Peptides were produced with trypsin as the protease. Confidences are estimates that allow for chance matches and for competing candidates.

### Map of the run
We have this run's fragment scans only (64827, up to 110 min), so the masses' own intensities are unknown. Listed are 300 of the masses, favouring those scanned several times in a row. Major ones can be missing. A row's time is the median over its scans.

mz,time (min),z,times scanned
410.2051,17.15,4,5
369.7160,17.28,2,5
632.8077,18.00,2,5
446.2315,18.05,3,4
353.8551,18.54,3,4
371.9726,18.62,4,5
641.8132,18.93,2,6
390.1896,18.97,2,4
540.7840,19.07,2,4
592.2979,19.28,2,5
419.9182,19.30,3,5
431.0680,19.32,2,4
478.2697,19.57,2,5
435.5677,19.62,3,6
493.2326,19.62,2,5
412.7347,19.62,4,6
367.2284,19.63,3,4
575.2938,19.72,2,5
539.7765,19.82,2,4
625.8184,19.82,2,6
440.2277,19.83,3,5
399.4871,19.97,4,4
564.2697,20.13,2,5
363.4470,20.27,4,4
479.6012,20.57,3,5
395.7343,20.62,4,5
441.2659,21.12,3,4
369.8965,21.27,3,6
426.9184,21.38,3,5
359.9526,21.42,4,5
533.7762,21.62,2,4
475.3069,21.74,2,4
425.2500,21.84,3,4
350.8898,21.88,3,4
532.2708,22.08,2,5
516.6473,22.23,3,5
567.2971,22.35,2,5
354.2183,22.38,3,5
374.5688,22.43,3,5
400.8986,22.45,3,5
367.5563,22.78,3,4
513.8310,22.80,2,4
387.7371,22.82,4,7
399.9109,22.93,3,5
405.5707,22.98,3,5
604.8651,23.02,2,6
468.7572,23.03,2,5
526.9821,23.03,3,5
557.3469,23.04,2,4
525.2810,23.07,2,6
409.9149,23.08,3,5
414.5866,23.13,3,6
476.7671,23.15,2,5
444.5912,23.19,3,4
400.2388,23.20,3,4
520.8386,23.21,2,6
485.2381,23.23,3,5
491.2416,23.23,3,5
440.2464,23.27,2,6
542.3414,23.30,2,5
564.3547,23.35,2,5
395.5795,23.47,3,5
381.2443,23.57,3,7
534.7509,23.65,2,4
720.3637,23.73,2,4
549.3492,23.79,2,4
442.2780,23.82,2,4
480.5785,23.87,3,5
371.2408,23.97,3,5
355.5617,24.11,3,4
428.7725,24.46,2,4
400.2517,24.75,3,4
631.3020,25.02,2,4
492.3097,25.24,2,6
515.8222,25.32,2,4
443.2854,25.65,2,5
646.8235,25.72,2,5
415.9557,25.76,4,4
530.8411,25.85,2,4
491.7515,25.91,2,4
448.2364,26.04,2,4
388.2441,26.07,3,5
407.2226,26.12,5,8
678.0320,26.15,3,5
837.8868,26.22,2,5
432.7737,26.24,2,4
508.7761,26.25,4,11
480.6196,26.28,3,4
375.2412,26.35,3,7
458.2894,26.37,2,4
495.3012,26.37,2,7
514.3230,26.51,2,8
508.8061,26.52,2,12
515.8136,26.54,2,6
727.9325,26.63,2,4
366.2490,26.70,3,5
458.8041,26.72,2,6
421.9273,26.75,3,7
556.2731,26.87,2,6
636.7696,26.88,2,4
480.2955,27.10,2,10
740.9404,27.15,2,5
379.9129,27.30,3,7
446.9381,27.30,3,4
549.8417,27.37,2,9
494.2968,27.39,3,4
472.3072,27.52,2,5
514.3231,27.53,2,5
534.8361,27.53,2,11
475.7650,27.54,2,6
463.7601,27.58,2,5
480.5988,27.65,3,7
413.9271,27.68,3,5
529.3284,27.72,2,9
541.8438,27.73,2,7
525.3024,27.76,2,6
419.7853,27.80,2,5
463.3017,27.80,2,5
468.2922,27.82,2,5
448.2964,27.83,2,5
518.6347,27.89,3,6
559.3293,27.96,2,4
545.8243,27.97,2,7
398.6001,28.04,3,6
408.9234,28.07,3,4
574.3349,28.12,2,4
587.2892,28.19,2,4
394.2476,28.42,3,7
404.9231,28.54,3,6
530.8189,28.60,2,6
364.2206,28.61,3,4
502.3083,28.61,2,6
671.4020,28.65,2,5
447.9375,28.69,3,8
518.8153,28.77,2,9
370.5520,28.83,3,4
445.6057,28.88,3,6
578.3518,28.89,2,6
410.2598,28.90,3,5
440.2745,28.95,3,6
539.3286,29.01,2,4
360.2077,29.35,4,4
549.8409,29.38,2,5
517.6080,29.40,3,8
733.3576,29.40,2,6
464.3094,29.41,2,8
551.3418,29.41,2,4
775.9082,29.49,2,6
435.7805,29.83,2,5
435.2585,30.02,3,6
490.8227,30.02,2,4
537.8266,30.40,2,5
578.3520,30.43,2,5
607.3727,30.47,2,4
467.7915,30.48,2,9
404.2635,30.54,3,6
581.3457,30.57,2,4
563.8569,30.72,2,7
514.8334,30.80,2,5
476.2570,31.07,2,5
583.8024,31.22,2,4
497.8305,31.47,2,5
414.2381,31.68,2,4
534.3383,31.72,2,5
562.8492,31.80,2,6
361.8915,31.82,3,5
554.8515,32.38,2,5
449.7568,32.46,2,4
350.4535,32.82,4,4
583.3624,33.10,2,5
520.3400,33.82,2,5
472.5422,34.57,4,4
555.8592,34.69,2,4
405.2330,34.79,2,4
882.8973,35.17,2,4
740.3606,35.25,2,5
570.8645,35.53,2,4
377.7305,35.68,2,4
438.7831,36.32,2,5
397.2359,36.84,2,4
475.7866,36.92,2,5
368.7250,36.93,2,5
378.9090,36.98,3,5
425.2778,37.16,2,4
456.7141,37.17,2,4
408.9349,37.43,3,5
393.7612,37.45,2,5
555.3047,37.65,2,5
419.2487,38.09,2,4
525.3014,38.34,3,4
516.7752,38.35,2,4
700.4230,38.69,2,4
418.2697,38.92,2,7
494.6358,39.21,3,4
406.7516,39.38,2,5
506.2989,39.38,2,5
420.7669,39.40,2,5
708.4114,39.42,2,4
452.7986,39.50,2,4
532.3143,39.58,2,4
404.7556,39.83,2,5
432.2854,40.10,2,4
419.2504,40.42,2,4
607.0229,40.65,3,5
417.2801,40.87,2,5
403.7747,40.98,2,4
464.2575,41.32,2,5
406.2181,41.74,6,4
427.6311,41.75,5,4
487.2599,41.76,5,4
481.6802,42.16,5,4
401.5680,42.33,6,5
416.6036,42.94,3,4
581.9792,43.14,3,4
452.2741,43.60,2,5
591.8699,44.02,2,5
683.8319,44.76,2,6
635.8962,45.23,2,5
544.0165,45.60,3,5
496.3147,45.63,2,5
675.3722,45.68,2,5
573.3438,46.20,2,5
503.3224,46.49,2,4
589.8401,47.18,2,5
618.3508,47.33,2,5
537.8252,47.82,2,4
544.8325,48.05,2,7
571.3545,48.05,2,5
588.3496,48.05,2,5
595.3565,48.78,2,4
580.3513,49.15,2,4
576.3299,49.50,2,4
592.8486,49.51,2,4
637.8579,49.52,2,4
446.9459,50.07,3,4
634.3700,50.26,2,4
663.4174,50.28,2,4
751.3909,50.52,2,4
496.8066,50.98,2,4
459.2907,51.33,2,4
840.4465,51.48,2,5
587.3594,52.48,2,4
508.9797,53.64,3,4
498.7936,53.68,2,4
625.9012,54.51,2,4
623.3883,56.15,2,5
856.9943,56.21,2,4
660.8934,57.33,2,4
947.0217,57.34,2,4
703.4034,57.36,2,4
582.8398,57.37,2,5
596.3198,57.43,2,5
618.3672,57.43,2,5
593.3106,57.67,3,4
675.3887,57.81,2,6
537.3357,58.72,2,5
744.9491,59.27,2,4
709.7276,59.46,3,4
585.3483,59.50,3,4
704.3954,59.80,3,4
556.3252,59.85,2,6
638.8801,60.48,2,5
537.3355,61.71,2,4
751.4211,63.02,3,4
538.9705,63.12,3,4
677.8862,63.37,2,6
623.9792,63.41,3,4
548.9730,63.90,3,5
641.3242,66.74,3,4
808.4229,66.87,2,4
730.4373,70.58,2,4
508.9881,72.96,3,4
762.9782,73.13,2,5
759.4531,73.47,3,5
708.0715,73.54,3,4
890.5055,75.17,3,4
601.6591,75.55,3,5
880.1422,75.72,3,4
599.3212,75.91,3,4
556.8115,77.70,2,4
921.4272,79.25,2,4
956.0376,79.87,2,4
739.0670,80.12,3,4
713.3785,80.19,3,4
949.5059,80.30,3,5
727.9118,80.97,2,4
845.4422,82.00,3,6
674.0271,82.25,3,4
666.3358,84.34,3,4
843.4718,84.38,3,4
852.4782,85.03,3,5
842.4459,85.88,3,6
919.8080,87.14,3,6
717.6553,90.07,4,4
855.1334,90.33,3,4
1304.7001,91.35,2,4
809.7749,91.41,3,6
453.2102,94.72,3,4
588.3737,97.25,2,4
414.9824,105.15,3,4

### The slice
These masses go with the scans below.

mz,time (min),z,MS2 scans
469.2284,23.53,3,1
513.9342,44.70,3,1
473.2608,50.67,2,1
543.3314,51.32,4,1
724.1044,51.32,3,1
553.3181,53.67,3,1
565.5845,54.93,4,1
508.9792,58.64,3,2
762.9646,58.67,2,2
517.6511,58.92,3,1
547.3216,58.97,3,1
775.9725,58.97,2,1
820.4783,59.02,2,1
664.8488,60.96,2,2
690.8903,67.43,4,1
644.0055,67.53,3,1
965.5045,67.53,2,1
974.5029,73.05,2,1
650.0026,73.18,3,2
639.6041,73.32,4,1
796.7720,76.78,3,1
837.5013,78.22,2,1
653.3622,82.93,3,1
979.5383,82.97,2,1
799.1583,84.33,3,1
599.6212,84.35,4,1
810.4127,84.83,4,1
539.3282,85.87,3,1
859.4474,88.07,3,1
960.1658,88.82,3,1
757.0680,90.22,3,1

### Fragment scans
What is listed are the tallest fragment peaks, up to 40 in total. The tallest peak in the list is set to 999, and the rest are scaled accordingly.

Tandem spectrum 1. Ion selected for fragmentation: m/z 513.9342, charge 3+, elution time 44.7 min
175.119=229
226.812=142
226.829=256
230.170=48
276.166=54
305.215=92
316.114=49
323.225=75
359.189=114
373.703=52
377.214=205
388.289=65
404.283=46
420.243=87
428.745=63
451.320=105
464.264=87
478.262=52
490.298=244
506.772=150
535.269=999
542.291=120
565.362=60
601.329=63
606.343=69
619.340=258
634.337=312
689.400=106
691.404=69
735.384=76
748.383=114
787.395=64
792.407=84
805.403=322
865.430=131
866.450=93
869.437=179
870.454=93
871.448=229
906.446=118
Peptide matches:
#1 (tmtpro)-DDVTGEELTTR, confident, 99%
Peak identities: 175.12 [y1], 276.17 [y2], 377.21 [y3], 490.30 [y4], 619.34 [y5], 748.38 [y6], 805.40 [y7], 906.45 [y8], 420.24 [b1], 535.27 [b2], 634.34 [b3], 735.38 [b4], 792.41 [b5], 601.33 [y5-18], 787.40 [y7-18], 606.34 [a3], 316.11 [GEE internal], 305.22 [whole tag]

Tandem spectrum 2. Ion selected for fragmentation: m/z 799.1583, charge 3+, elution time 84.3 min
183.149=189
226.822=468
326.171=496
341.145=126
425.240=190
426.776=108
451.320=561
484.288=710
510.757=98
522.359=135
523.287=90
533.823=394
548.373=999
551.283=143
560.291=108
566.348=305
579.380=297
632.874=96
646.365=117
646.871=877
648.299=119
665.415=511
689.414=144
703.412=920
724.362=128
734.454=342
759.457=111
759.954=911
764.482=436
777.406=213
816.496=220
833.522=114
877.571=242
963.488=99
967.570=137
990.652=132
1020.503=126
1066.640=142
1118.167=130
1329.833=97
Peptide matches:
#1 (tmtpro)-K(tmtpro)DDVPEILIVVDK(tmtpro), confident, 99%
Peak identities: 451.32 [y1], 566.35 [y2], 665.42 [y3], 764.48 [y4], 877.57 [y5], 990.65 [y6], 1329.83 [y9], 426.78 [b2^2], 967.57 [b3], 484.29 [b3^2], 1066.64 [b4], 533.82 [b4^2], 646.87 [b6^2], 703.41 [b7^2], 759.95 [b8^2], 816.50 [b9^2], 326.17 [VPE internal]
Probably mixed in: (tmtpro)-NSEAAWGVAQEAIAIGAK(tmtpro) [z=3] - 522.36 [y2], 579.38 [y3], 777.41 [b5], 963.49 [b6], 1020.50 [b7]

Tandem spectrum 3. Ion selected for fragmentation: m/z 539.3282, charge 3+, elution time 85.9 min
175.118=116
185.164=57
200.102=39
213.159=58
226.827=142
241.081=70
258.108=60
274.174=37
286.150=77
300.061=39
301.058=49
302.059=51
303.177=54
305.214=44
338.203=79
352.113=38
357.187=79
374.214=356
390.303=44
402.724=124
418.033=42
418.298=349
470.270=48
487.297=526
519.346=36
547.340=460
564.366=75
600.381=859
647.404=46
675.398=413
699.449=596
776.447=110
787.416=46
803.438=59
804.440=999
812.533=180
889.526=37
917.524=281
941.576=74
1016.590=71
Peptide matches:
#1 (tmtpro)-LEQELVLLAQR, confident, 99%
Peak identities: 175.12 [y1], 303.18 [y2], 374.21 [y3], 487.30 [y4], 600.38 [y5], 699.45 [y6], 812.53 [y7], 941.58 [y8], 418.30 [b1], 547.34 [b2], 675.40 [b3], 804.44 [b4], 917.52 [b5], 1016.59 [b6], 286.15 [y2-17], 357.19 [y3-17], 470.27 [y4-17], 787.42 [b4-17], 390.30 [a1], 519.35 [a2], 647.40 [a3], 776.45 [a4], 889.53 [a5], 185.16 [LV-28 internal], 200.10 [AQ internal], 213.16 [LV internal], 258.11 [EQ internal], 305.21 [whole tag]

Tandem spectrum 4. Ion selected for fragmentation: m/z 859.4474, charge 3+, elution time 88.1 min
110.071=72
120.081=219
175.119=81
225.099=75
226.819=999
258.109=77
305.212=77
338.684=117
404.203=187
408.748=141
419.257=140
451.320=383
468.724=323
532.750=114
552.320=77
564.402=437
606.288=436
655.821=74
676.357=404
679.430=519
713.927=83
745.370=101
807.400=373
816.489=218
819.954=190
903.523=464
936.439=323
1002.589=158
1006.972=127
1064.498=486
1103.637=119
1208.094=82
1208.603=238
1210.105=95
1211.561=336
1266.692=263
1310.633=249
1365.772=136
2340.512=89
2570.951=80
Peptide matches:
#1 (tmtpro)-NQEMEQFVYTVSHDLK(tmtpro), confident, 99%
Peak identities: 451.32 [y1], 564.40 [y2], 679.43 [y3], 816.49 [y4], 408.75 [y4^2], 903.52 [y5], 1002.59 [y6], 1103.64 [y7], 552.32 [y7^2], 1266.69 [y8], 1365.77 [y9], 419.26 [b1], 676.36 [b3], 807.40 [b4], 936.44 [b5], 1064.50 [b6], 1211.56 [b7], 1310.63 [b8], 1006.97 [b14^2], 225.10 [SH internal], 258.11 [QE internal], 110.07 [imm. H], 120.08 [imm. F], 305.21 [whole tag]

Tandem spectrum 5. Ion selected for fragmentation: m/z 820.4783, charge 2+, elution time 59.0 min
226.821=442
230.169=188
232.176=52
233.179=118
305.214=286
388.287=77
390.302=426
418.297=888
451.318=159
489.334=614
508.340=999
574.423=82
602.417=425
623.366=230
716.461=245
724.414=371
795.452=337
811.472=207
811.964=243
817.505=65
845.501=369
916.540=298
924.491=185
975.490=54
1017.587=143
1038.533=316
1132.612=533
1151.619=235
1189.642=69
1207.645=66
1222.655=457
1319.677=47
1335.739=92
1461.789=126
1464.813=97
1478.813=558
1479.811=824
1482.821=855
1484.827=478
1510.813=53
Peptide matches:
#1 (tmtpro)-IALNEATDGK(tmtpro), confident, 99%
Peak identities: 451.32 [y1], 508.34 [y2], 623.37 [y3], 724.41 [y4], 795.45 [y5], 924.49 [y6], 1038.53 [y7], 1151.62 [y8], 1222.66 [y9], 418.30 [b1], 489.33 [b2], 602.42 [b3], 716.46 [b4], 845.50 [b5], 916.54 [b6], 1017.59 [b7], 1132.61 [b8], 1189.64 [b9], 390.30 [a1], 574.42 [a3], 817.51 [a5], 811.47 [prec-18^2], 811.96 [prec-17^2], 305.21 [whole tag]

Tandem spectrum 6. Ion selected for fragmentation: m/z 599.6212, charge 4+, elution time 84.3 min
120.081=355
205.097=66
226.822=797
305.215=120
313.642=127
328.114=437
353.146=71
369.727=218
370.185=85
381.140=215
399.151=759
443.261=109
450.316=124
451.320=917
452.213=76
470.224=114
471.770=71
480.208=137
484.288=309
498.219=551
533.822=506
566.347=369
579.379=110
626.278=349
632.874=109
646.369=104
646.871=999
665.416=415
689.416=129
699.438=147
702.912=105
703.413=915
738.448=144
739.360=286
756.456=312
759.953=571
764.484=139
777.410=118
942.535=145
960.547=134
The same neutral mass as scan 2, at another charge and at about the same time. The peaks in common include that scan's b4^2, b6^2, b7^2, b8^2, y1, y2, y3 and y4.
Peptide matches:
#1 (tmtpro)-K(tmtpro)DDVPEILIVVDK(tmtpro), confident, 99%
Peak identities: 451.32 [y1], 566.35 [y2], 665.42 [y3], 764.48 [y4], 484.29 [b3^2], 533.82 [b4^2], 646.87 [b6^2], 703.41 [b7^2], 759.95 [b8^2], 305.22 [whole tag]

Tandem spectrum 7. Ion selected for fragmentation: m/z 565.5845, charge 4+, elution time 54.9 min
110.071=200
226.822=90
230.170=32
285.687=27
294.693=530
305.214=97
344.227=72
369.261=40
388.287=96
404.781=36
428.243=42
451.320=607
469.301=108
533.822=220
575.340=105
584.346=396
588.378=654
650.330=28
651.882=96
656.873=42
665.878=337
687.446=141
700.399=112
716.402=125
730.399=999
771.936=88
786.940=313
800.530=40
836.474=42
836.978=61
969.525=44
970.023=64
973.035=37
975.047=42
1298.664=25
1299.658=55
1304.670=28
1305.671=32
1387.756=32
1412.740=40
Peptide matches:
#1 (tmtpro)-K(tmtpro)AEETYELVHK(tmtpro), confident, 99%
Peak identities: 451.32 [y1], 588.38 [y2], 294.69 [y2^2], 687.45 [y3], 344.23 [y3^2], 800.53 [y4], 369.26 [b1^2], 404.78 [b2^2], 469.30 [b3^2], 533.82 [b4^2], 584.35 [b5^2], 665.88 [b6^2], 730.40 [b7^2], 786.94 [b8^2], 836.47 [b9^2], 575.34 [b5-18^2], 656.87 [b6-18^2], 110.07 [imm. H], 305.21 [whole tag], 836.98 [b9^2 isotope]

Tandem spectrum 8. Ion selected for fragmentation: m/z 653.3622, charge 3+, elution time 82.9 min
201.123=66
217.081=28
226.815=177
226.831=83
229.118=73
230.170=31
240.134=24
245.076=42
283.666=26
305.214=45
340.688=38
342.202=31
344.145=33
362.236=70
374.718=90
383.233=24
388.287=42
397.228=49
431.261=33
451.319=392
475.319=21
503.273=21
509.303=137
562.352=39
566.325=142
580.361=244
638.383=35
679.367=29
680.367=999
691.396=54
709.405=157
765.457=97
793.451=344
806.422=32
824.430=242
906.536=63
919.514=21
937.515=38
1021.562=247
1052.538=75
Peptide matches:
#1 (tmtpro)-GFGNILDIDEEK(tmtpro), confident, 99%
Peak identities: 451.32 [y1], 580.36 [y2], 709.41 [y3], 824.43 [y4], 937.52 [y5], 1052.54 [y6], 362.24 [b1], 509.30 [b2], 566.33 [b3], 680.37 [b4], 793.45 [b5], 906.54 [b6], 1021.56 [b7], 562.35 [y2-18], 691.40 [y3-18], 806.42 [y4-18], 765.46 [a5], 201.12 [LD-28 internal], 217.08 [DE-28 internal], 229.12 [LD internal], 245.08 [DE internal], 342.20 [ILD internal], 344.15 [DID internal], 305.21 [whole tag]

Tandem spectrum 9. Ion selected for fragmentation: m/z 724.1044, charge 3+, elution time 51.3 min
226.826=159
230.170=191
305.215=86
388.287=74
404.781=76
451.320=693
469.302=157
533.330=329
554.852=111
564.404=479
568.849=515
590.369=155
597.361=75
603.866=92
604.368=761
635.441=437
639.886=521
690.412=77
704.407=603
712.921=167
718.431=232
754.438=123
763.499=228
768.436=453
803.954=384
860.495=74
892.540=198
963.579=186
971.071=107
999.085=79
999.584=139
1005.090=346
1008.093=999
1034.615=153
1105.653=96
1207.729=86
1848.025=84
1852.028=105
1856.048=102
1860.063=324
Peptide matches:
#1 (tmtpro)-K(tmtpro)AEQAAAEQALK(tmtpro), confident, 99%
Peak identities: 451.32 [y1], 564.40 [y2], 635.44 [y3], 763.50 [y4], 892.54 [y5], 963.58 [y6], 1034.62 [y7], 1105.65 [y8], 404.78 [b2^2], 469.30 [b3^2], 533.33 [b4^2], 568.85 [b5^2], 1207.73 [b6], 604.37 [b6^2], 639.89 [b7^2], 704.41 [b8^2], 768.44 [b9^2], 803.95 [b10^2], 860.50 [b11^2], 718.43 [prec-17^3], 305.22 [whole tag]

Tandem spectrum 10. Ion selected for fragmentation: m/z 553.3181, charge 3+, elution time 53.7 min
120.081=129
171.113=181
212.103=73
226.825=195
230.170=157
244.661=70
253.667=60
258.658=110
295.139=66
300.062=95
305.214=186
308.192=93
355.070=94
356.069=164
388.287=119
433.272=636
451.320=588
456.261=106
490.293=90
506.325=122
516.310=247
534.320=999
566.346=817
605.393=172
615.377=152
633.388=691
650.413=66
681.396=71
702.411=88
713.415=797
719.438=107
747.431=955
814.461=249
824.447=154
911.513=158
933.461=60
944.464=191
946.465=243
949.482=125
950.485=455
Peptide matches:
#1 (tmtpro)-QTVNPTFDK(tmtpro), confident, 99%
Peak identities: 451.32 [y1], 566.35 [y2], 713.42 [y3], 814.46 [y4], 911.51 [y5], 456.26 [y5^2], 433.27 [b1], 534.32 [b2], 633.39 [b3], 747.43 [b4], 516.31 [b2-18], 615.38 [b3-18], 506.33 [a2], 605.39 [a3], 719.44 [a4], 212.10 [NP internal], 120.08 [imm. F], 305.21 [whole tag]

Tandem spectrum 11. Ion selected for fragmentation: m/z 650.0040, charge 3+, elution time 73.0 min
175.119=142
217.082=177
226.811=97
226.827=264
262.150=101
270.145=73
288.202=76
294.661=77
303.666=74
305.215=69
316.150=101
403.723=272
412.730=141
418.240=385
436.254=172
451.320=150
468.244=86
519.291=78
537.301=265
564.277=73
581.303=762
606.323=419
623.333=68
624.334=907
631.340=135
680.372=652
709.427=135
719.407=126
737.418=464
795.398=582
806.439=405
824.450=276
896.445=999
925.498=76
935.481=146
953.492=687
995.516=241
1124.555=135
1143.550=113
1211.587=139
Peptide matches:
#1 (tmtpro)-MTSISEVTDVYGVSR, confident, 99%
Peak identities: 175.12 [y1], 262.15 [y2], 418.24 [y4], 581.30 [y5], 680.37 [y6], 795.40 [y7], 896.45 [y8], 995.52 [y9], 1124.56 [y10], 1211.59 [y11], 436.25 [b1], 537.30 [b2], 624.33 [b3], 737.42 [b4], 824.45 [b5], 953.49 [b6], 564.28 [y5-17], 519.29 [b2-18], 606.32 [b3-18], 719.41 [b4-18], 806.44 [b5-18], 935.48 [b6-18], 709.43 [a4], 925.50 [a6], 217.08 [SE internal], 316.15 [SEV internal], 305.22 [whole tag]

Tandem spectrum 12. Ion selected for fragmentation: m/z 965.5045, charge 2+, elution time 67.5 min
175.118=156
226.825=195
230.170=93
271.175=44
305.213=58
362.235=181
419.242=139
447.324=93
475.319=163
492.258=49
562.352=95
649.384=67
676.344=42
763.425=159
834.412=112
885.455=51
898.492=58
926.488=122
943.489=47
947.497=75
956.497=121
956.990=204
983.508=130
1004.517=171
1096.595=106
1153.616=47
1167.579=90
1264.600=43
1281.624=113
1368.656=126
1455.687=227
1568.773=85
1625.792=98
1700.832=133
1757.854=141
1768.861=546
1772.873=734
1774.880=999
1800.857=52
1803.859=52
Peptide matches:
#1 (tmtpro)-GLSSNYGLGTQEMLR, confident, 99%
Peak identities: 175.12 [y1], 419.24 [y3], 676.34 [y5], 834.41 [y7], 947.50 [y8], 1004.52 [y9], 1167.58 [y10], 1281.62 [y11], 1368.66 [y12], 1455.69 [y13], 1568.77 [y14], 362.24 [b1], 475.32 [b2], 562.35 [b3], 649.38 [b4], 763.43 [b5], 926.49 [b6], 983.51 [b7], 1096.60 [b8], 1153.62 [b9], 271.18 [y2-17], 1264.60 [y11-17], 447.32 [a2], 898.49 [a6], 956.50 [prec-18^2], 956.99 [prec-17^2], 305.21 [whole tag]

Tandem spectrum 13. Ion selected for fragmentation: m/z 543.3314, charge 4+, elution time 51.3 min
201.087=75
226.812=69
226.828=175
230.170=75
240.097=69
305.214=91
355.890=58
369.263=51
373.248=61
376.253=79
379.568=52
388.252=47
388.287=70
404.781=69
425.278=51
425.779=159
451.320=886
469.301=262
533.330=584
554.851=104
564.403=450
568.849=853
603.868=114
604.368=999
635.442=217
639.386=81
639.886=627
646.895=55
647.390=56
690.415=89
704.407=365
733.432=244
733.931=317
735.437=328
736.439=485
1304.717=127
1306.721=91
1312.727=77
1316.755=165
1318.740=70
Same neutral mass as scan 9, at another charge and at about the same time. Recurring here: scan 9's b4^2, b5^2, b6^2, b7^2, b8^2, y1, y2 and y3.
Peptide matches:
#1 (tmtpro)-K(tmtpro)AEQAAAEQALK(tmtpro), confident, 99%
Peak identities: 451.32 [y1], 564.40 [y2], 635.44 [y3], 369.26 [b1^2], 404.78 [b2^2], 469.30 [b3^2], 533.33 [b4^2], 568.85 [b5^2], 604.37 [b6^2], 639.89 [b7^2], 704.41 [b8^2], 201.09 [AE internal], 305.21 [whole tag]

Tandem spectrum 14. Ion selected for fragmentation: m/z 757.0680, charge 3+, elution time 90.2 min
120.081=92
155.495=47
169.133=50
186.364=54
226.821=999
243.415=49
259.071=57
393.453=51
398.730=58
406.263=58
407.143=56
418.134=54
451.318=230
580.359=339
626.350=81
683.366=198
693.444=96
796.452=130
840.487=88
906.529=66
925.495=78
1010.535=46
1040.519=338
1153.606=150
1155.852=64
Peptide matches:
#1 (tmtpro)-TGYGLEDLFEM(ox)IEK(tmtpro), confident, 99%
Peak identities: 451.32 [y1], 580.36 [y2], 693.44 [y3], 840.49 [y4], 406.26 [b1], 626.35 [b3], 683.37 [b4], 796.45 [b5], 925.50 [b6], 1040.52 [b7], 1153.61 [b8], 120.08 [imm. F]

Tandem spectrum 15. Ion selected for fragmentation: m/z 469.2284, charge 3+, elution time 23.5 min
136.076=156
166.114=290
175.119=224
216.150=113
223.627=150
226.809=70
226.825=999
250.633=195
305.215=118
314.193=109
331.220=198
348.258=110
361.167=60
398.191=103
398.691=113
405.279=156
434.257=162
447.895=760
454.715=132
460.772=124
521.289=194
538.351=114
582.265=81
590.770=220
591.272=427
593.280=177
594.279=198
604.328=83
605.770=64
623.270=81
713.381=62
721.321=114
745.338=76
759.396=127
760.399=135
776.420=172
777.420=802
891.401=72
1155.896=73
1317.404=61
Peptide matches:
#1 (tmtpro)-ESM(ox)YEDRR, confident, 98%
Peak identities: 175.12 [y1], 331.22 [y2], 166.11 [y2^2], 223.63 [y3^2], 434.26 [b1], 521.29 [b2], 314.19 [y2-17], 721.32 [y5-17], 361.17 [y5-17^2], 604.33 [b3-64], 447.90 [prec-64^3], 136.08 [imm. Y], 305.22 [whole tag]

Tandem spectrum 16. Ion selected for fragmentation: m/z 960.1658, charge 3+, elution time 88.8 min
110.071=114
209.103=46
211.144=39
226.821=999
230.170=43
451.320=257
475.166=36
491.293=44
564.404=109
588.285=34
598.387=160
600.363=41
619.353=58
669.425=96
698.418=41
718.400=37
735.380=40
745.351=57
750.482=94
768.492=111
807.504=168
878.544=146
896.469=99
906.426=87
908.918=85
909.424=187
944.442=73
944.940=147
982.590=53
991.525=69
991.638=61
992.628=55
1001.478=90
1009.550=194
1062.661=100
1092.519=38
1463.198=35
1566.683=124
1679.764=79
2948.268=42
Peptide matches:
#1 (tmtpro)-WQDGN(deam)SVTEEDIHALAGWLK(tmtpro), probable, 95%
Peak identities: 451.32 [y1], 564.40 [y2], 750.48 [y3], 807.50 [y4], 878.54 [y5], 1062.66 [y7], 600.36 [y8^2], 491.29 [b1], 619.35 [b2], 906.43 [b5], 1092.52 [b7], 1566.68 [b11], 1679.76 [b12], 908.92 [b13^2], 944.44 [b14^2], 475.17 [TEED internal], 110.07 [imm. H], 944.94 [b14^2 isotope]

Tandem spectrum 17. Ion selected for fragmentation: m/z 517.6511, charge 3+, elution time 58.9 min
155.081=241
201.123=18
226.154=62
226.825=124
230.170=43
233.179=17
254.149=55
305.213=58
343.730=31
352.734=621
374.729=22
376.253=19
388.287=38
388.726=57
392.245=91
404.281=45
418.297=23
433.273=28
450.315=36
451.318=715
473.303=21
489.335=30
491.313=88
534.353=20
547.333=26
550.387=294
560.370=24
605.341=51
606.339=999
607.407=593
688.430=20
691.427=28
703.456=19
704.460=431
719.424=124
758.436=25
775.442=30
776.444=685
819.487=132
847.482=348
Peptide matches:
#1 (tmtpro)-SVDIGAPGVK(tmtpro), confident, 99%
Peak identities: 451.32 [y1], 550.39 [y2], 607.41 [y3], 704.46 [y4], 352.73 [y4^2], 473.30 [y7^2], 392.25 [b1], 491.31 [b2], 606.34 [b3], 719.42 [b4], 776.44 [b5], 847.48 [b6], 758.44 [b5-18], 691.43 [a4], 819.49 [a6], 155.08 [PG internal], 254.15 [PGV internal], 305.21 [whole tag]

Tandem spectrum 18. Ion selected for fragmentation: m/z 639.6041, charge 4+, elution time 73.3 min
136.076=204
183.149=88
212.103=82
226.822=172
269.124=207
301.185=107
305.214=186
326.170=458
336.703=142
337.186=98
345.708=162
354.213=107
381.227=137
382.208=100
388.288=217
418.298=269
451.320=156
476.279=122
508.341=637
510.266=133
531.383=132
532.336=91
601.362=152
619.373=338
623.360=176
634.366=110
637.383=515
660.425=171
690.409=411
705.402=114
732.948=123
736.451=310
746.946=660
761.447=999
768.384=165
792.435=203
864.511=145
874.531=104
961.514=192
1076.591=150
Peptide matches:
#1 (tmtpro)-LNSAAISDYAPNGLQVEGK(tmtpro), confident, 99%
Peak identities: 451.32 [y1], 508.34 [y2], 637.38 [y3], 736.45 [y4], 864.51 [y5], 623.36 [y9^2], 418.30 [b1], 532.34 [b2], 619.37 [b3], 690.41 [b4], 761.45 [b5], 874.53 [b6], 1076.59 [b8], 601.36 [b3-18], 212.10 [PN internal], 269.12 [PNG internal], 382.21 [PNGL internal], 510.27 [PNGLQ internal], 136.08 [imm. Y], 305.21 [whole tag]
Probably mixed in: (tmtpro)-GNYEQNLSAGIAAFR [z=3] - 476.28 [b2], 634.37 [y6], 705.40 [y7], 768.38 [b4], 792.44 [y8]

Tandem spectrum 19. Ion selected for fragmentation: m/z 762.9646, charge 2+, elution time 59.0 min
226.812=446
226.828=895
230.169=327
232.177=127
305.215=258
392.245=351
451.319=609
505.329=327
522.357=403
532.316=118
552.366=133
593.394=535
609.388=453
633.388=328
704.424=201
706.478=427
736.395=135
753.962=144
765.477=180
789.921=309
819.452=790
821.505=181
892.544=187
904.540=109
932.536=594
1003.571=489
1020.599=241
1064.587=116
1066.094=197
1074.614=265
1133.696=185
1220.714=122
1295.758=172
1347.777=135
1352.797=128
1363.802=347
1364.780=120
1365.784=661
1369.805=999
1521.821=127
Peptide matches:
#1 (tmtpro)-SIQADIAAK(tmtpro), confident, 99%
Peak identities: 451.32 [y1], 522.36 [y2], 593.39 [y3], 706.48 [y4], 821.51 [y5], 892.54 [y6], 1020.60 [y7], 392.25 [b1], 505.33 [b2], 633.39 [b3], 704.42 [b4], 819.45 [b5], 932.54 [b6], 1003.57 [b7], 1074.61 [b8], 904.54 [a6], 753.96 [prec-18^2], 305.22 [whole tag]

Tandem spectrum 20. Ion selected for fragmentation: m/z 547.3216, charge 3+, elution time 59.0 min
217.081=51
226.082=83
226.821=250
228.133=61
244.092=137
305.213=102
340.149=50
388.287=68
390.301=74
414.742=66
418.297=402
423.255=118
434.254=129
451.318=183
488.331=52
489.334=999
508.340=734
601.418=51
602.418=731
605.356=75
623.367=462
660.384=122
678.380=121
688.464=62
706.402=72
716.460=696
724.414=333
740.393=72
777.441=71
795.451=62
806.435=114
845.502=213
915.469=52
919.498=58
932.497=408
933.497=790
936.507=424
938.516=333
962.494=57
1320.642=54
Same neutral mass as scan 5, in a different charge state and at about the same time. Shared peaks include that scan's b3, b4, b5, y1, y2, y3, y4 and y5.
Peptide matches:
#1 (tmtpro)-IALNEATDGK(tmtpro), confident, 99%
Peak identities: 451.32 [y1], 508.34 [y2], 623.37 [y3], 724.41 [y4], 795.45 [y5], 418.30 [b1], 489.33 [b2], 602.42 [b3], 716.46 [b4], 845.50 [b5], 605.36 [y3-18], 706.40 [y4-18], 777.44 [y5-18], 390.30 [a1], 688.46 [a4], 217.08 [TD internal], 226.08 [NE-18 internal], 228.13 [LN internal], 244.09 [NE internal], 305.21 [whole tag]

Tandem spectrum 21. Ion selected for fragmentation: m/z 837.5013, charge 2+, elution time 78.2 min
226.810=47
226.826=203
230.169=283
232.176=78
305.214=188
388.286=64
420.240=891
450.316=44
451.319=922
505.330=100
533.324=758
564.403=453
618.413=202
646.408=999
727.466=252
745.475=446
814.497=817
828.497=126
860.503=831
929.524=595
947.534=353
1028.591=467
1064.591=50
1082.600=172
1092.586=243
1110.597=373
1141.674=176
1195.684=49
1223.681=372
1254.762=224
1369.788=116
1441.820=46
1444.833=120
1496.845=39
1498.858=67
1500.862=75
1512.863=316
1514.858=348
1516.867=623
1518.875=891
Peptide matches:
#1 (tmtpro)-DLIVDSYIK(tmtpro), confident, 99%
Peak identities: 451.32 [y1], 564.40 [y2], 727.47 [y3], 814.50 [y4], 929.52 [y5], 1028.59 [y6], 1141.67 [y7], 1254.76 [y8], 420.24 [b1], 533.32 [b2], 646.41 [b3], 745.48 [b4], 860.50 [b5], 947.53 [b6], 1110.60 [b7], 1223.68 [b8], 1092.59 [b7-18], 505.33 [a2], 618.41 [a3], 1082.60 [a7], 1195.68 [a8], 828.50 [prec-18^2], 305.21 [whole tag]

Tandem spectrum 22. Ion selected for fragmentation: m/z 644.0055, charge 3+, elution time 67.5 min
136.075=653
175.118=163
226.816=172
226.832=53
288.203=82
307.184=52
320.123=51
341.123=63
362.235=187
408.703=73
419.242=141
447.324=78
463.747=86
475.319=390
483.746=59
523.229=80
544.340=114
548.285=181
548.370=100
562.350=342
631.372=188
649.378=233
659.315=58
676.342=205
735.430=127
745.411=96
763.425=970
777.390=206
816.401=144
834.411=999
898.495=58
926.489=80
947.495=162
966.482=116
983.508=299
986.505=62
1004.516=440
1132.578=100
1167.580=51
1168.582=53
The same neutral mass as scan 12, in a different charge state and at about the same time. Recurring here: scan 12's b7, y1, y3, y5, y7, y8, y9 and y10.
Peptide matches:
#1 (tmtpro)-GLSSNYGLGTQEMLR, confident, 99%
Peak identities: 175.12 [y1], 288.20 [y2], 419.24 [y3], 548.29 [y4], 676.34 [y5], 777.39 [y6], 834.41 [y7], 947.50 [y8], 1004.52 [y9], 1167.58 [y10], 362.24 [b1], 475.32 [b2], 562.35 [b3], 649.38 [b4], 763.43 [b5], 926.49 [b6], 983.51 [b7], 659.32 [y5-17], 816.40 [y7-18], 408.70 [y7-18^2], 986.51 [y9-18], 544.34 [b3-18], 631.37 [b4-18], 745.41 [b5-18], 966.48 [b7-17], 447.32 [a2], 735.43 [a5], 898.50 [a6], 136.08 [imm. Y], 1168.58 [y10 isotope]

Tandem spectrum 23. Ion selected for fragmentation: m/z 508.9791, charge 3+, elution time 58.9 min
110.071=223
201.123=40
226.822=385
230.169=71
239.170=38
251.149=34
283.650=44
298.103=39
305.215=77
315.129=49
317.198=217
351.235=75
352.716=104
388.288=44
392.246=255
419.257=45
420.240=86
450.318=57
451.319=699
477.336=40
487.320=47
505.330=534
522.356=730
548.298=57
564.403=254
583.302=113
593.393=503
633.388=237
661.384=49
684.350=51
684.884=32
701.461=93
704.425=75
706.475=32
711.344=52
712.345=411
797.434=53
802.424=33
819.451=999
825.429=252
Same neutral mass as scan 19, at another charge and at about the same time. The peaks in common include scan 19's b2, b3, b4, b5, y1, y2, y3 and y4.
Peptide matches:
#1 (tmtpro)-SIQADIAAK(tmtpro), confident, 99%
Peak identities: 451.32 [y1], 522.36 [y2], 593.39 [y3], 706.48 [y4], 392.25 [b1], 505.33 [b2], 633.39 [b3], 704.43 [b4], 819.45 [b5], 487.32 [b2-18], 802.42 [b5-17], 477.34 [a2], 315.13 [QAD internal], 305.22 [whole tag]

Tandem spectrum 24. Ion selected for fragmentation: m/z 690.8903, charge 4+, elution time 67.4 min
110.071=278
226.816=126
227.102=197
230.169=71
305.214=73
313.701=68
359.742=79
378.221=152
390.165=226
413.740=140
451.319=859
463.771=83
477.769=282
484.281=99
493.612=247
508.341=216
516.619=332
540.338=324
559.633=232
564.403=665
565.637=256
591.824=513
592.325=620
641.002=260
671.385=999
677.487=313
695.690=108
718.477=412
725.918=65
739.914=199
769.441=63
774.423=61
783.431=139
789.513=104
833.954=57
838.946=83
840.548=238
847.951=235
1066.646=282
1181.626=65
Peptide matches:
#1 (tmtpro)-K(tmtpro)GVADFDHSEPEYLIK(tmtpro), confident, 99%
Peak identities: 451.32 [y1], 564.40 [y2], 677.49 [y3], 840.55 [y4], 1066.65 [y6], 540.34 [b5^2], 671.39 [b7^2], 739.91 [b8^2], 493.61 [b8^3], 783.43 [b9^2], 847.95 [b10^2], 565.64 [b10^3], 641.00 [b12^3], 774.42 [b9-18^2], 838.95 [b10-18^2], 227.10 [EP internal], 390.17 [PEY internal], 110.07 [imm. H], 305.21 [whole tag]

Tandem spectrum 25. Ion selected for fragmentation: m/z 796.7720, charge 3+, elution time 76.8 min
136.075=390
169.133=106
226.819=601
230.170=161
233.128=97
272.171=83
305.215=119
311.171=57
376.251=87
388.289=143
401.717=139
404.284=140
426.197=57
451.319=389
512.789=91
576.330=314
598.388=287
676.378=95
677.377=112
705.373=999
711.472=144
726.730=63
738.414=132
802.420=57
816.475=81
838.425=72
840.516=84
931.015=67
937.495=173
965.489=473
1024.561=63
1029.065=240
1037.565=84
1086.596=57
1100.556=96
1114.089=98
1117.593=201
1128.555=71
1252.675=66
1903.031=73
Peptide matches:
#1 (tmtpro)-AAYGALADVLDNDTSRK(tmtpro), probable, 90%
Peak identities: 451.32 [y1], 1024.56 [y6], 512.79 [y6^2], 1252.68 [y8], 676.38 [y9^2], 376.25 [b1], 738.41 [b5], 1037.57 [b8], 136.08 [imm. Y], 305.22 [whole tag]
Probably mixed in: (tmtpro)-VGDEPYYPVNDNK(tmtpro)NMELFK(tmtpro) [z=4] - 576.33 [b3], 598.39 [y2], 705.37 [b4], 711.47 [y3], 840.52 [y4], 965.49 [b6], 1128.56 [b7]

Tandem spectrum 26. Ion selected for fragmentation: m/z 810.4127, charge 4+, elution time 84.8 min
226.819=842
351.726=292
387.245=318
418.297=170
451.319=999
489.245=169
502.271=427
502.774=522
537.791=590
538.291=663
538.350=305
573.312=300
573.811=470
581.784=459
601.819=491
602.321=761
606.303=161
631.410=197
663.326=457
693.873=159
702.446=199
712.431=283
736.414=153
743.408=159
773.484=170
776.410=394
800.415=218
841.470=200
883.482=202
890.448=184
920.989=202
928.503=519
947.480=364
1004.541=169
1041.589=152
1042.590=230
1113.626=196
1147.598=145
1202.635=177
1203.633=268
Peptide matches:
#1 (tmtpro)-DAN(deam)GINSNATSASLQLTQSIFDM(ox)SK(tmtpro), probable, 85%
Peak identities: 451.32 [y1], 538.35 [y2], 800.42 [y4], 947.48 [y5], 1147.60 [y7], 606.30 [b3], 663.33 [b4], 776.41 [b5], 890.45 [b6], 736.41 [y4-64], 883.48 [y5-64]

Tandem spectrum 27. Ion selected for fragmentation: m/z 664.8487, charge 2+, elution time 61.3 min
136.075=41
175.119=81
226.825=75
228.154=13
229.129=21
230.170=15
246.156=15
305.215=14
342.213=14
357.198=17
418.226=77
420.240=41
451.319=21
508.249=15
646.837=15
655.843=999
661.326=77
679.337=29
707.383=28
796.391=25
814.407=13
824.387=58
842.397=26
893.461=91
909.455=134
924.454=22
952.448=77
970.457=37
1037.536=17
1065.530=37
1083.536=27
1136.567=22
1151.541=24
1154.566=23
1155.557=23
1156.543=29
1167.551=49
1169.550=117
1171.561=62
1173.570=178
Peptide matches: none found

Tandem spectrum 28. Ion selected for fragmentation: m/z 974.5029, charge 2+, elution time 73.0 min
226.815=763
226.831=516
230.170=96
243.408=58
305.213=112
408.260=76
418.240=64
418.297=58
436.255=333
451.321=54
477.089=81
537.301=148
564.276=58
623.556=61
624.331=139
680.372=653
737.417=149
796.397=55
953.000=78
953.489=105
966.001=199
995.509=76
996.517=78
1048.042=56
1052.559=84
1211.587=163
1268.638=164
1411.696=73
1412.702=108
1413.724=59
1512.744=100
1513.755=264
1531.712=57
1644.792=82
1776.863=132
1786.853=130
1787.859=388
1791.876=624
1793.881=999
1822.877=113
Same neutral mass as scan 11, in a different charge state and at about the same time. Recurring here: scan 11's b2, b3, b4, b6, y4, y6, y9 and y11.
Peptide matches:
#1 (tmtpro)-MTSISEVTDVYGVSR, confident, 99%
Peak identities: 418.24 [y4], 680.37 [y6], 995.51 [y9], 1211.59 [y11], 1411.70 [y13], 1512.74 [y14], 436.26 [b1], 537.30 [b2], 624.33 [b3], 737.42 [b4], 953.49 [b6], 1052.56 [b7], 1268.64 [b9], 564.28 [y5-17], 408.26 [a1], 305.21 [whole tag], 996.52 [y9 isotope], 1412.70 [y13 isotope]

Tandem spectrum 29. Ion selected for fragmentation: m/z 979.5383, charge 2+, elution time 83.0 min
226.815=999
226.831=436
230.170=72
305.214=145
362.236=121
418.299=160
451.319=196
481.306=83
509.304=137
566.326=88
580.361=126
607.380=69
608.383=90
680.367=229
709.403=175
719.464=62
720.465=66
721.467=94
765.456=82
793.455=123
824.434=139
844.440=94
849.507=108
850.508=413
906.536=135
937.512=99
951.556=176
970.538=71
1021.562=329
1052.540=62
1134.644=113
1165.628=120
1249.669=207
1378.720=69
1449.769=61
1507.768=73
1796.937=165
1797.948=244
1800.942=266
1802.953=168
The same neutral mass as scan 8, in a different charge state and at about the same time. The peaks in common include scan 8's b6, b7, y1, y2, y3, y4, y5 and y6.
Peptide matches:
#1 (tmtpro)-GFGNILDIDEEK(tmtpro), confident, 99%
Peak identities: 451.32 [y1], 580.36 [y2], 709.40 [y3], 824.43 [y4], 937.51 [y5], 1052.54 [y6], 1165.63 [y7], 1449.77 [y10], 362.24 [b1], 509.30 [b2], 566.33 [b3], 680.37 [b4], 793.46 [b5], 906.54 [b6], 1021.56 [b7], 1134.64 [b8], 1249.67 [b9], 1378.72 [b10], 1507.77 [b11], 481.31 [a2], 765.46 [a5], 970.54 [prec-18^2], 305.21 [whole tag]

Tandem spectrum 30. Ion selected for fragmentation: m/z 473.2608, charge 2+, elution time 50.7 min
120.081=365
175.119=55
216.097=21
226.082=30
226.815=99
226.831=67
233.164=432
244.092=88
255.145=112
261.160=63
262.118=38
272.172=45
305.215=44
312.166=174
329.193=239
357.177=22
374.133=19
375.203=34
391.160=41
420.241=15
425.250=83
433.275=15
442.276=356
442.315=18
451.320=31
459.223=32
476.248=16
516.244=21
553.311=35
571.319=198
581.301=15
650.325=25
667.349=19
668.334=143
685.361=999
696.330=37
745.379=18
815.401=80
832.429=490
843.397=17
Peptide matches: none found

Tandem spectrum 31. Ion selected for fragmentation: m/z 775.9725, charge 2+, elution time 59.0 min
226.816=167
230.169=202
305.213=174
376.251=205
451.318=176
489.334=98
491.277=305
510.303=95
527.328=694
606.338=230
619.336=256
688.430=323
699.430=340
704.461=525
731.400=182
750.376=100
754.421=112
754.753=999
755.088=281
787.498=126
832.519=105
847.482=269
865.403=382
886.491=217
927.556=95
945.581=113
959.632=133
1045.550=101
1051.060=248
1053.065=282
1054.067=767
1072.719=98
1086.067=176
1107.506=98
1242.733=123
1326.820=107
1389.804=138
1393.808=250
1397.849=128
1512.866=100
Same neutral mass as scan 17, in a different charge state and at about the same time. Shared peaks include scan 17's b3, b6, y1 and y4.
Peptide matches:
#1 (tmtpro)-SVDIGAPGVK(tmtpro), probable, 90%
Peak identities: 451.32 [y1], 704.46 [y4], 832.52 [y6], 606.34 [b3], 847.48 [b6], 305.21 [whole tag]
Probably mixed in: (tmtpro)-ADGAMDAGNM(ox)LK(tmtpro)PALAR [z=3] - 491.28 [b2], 527.33 [y5], 619.34 [b4], 750.38 [b5], 865.40 [b6], 959.63 [y6], 1072.72 [y7], 1107.51 [b9]

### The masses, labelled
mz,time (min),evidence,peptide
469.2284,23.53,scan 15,(tmtpro)-ESM(ox)YEDRR
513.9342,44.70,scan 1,(tmtpro)-DDVTGEELTTR
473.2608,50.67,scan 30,no label
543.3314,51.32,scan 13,(tmtpro)-K(tmtpro)AEQAAAEQALK(tmtpro)
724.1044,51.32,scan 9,(tmtpro)-K(tmtpro)AEQAAAEQALK(tmtpro)
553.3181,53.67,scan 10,(tmtpro)-QTVNPTFDK(tmtpro)
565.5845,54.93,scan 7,(tmtpro)-K(tmtpro)AEETYELVHK(tmtpro)
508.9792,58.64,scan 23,(tmtpro)-SIQADIAAK(tmtpro)
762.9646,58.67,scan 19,(tmtpro)-SIQADIAAK(tmtpro)
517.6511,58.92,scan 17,(tmtpro)-SVDIGAPGVK(tmtpro)
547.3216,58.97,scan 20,(tmtpro)-IALNEATDGK(tmtpro)
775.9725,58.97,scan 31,(tmtpro)-SVDIGAPGVK(tmtpro)
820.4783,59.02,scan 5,(tmtpro)-IALNEATDGK(tmtpro)
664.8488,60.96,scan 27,no label
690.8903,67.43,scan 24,(tmtpro)-K(tmtpro)GVADFDHSEPEYLIK(tmtpro)
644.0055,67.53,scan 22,(tmtpro)-GLSSNYGLGTQEMLR
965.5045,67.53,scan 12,(tmtpro)-GLSSNYGLGTQEMLR
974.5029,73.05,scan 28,(tmtpro)-MTSISEVTDVYGVSR
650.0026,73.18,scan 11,(tmtpro)-MTSISEVTDVYGVSR
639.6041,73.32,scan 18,(tmtpro)-LNSAAISDYAPNGLQVEGK(tmtpro)
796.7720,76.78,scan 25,(tmtpro)-AAYGALADVLDNDTSRK(tmtpro)
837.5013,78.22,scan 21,(tmtpro)-DLIVDSYIK(tmtpro)
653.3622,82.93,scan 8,(tmtpro)-GFGNILDIDEEK(tmtpro)
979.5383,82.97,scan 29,(tmtpro)-GFGNILDIDEEK(tmtpro)
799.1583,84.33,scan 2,(tmtpro)-K(tmtpro)DDVPEILIVVDK(tmtpro)
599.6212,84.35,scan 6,(tmtpro)-K(tmtpro)DDVPEILIVVDK(tmtpro)
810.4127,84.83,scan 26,(tmtpro)-DAN(deam)GINSNATSASLQLTQSIFDM(ox)SK(tmtpro)
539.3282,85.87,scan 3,(tmtpro)-LEQELVLLAQR
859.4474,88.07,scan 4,(tmtpro)-NQEMEQFVYTVSHDLK(tmtpro)
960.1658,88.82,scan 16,(tmtpro)-WQDGN(deam)SVTEEDIHALAGWLK(tmtpro)
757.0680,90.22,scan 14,(tmtpro)-TGYGLEDLFEM(ox)IEK(tmtpro)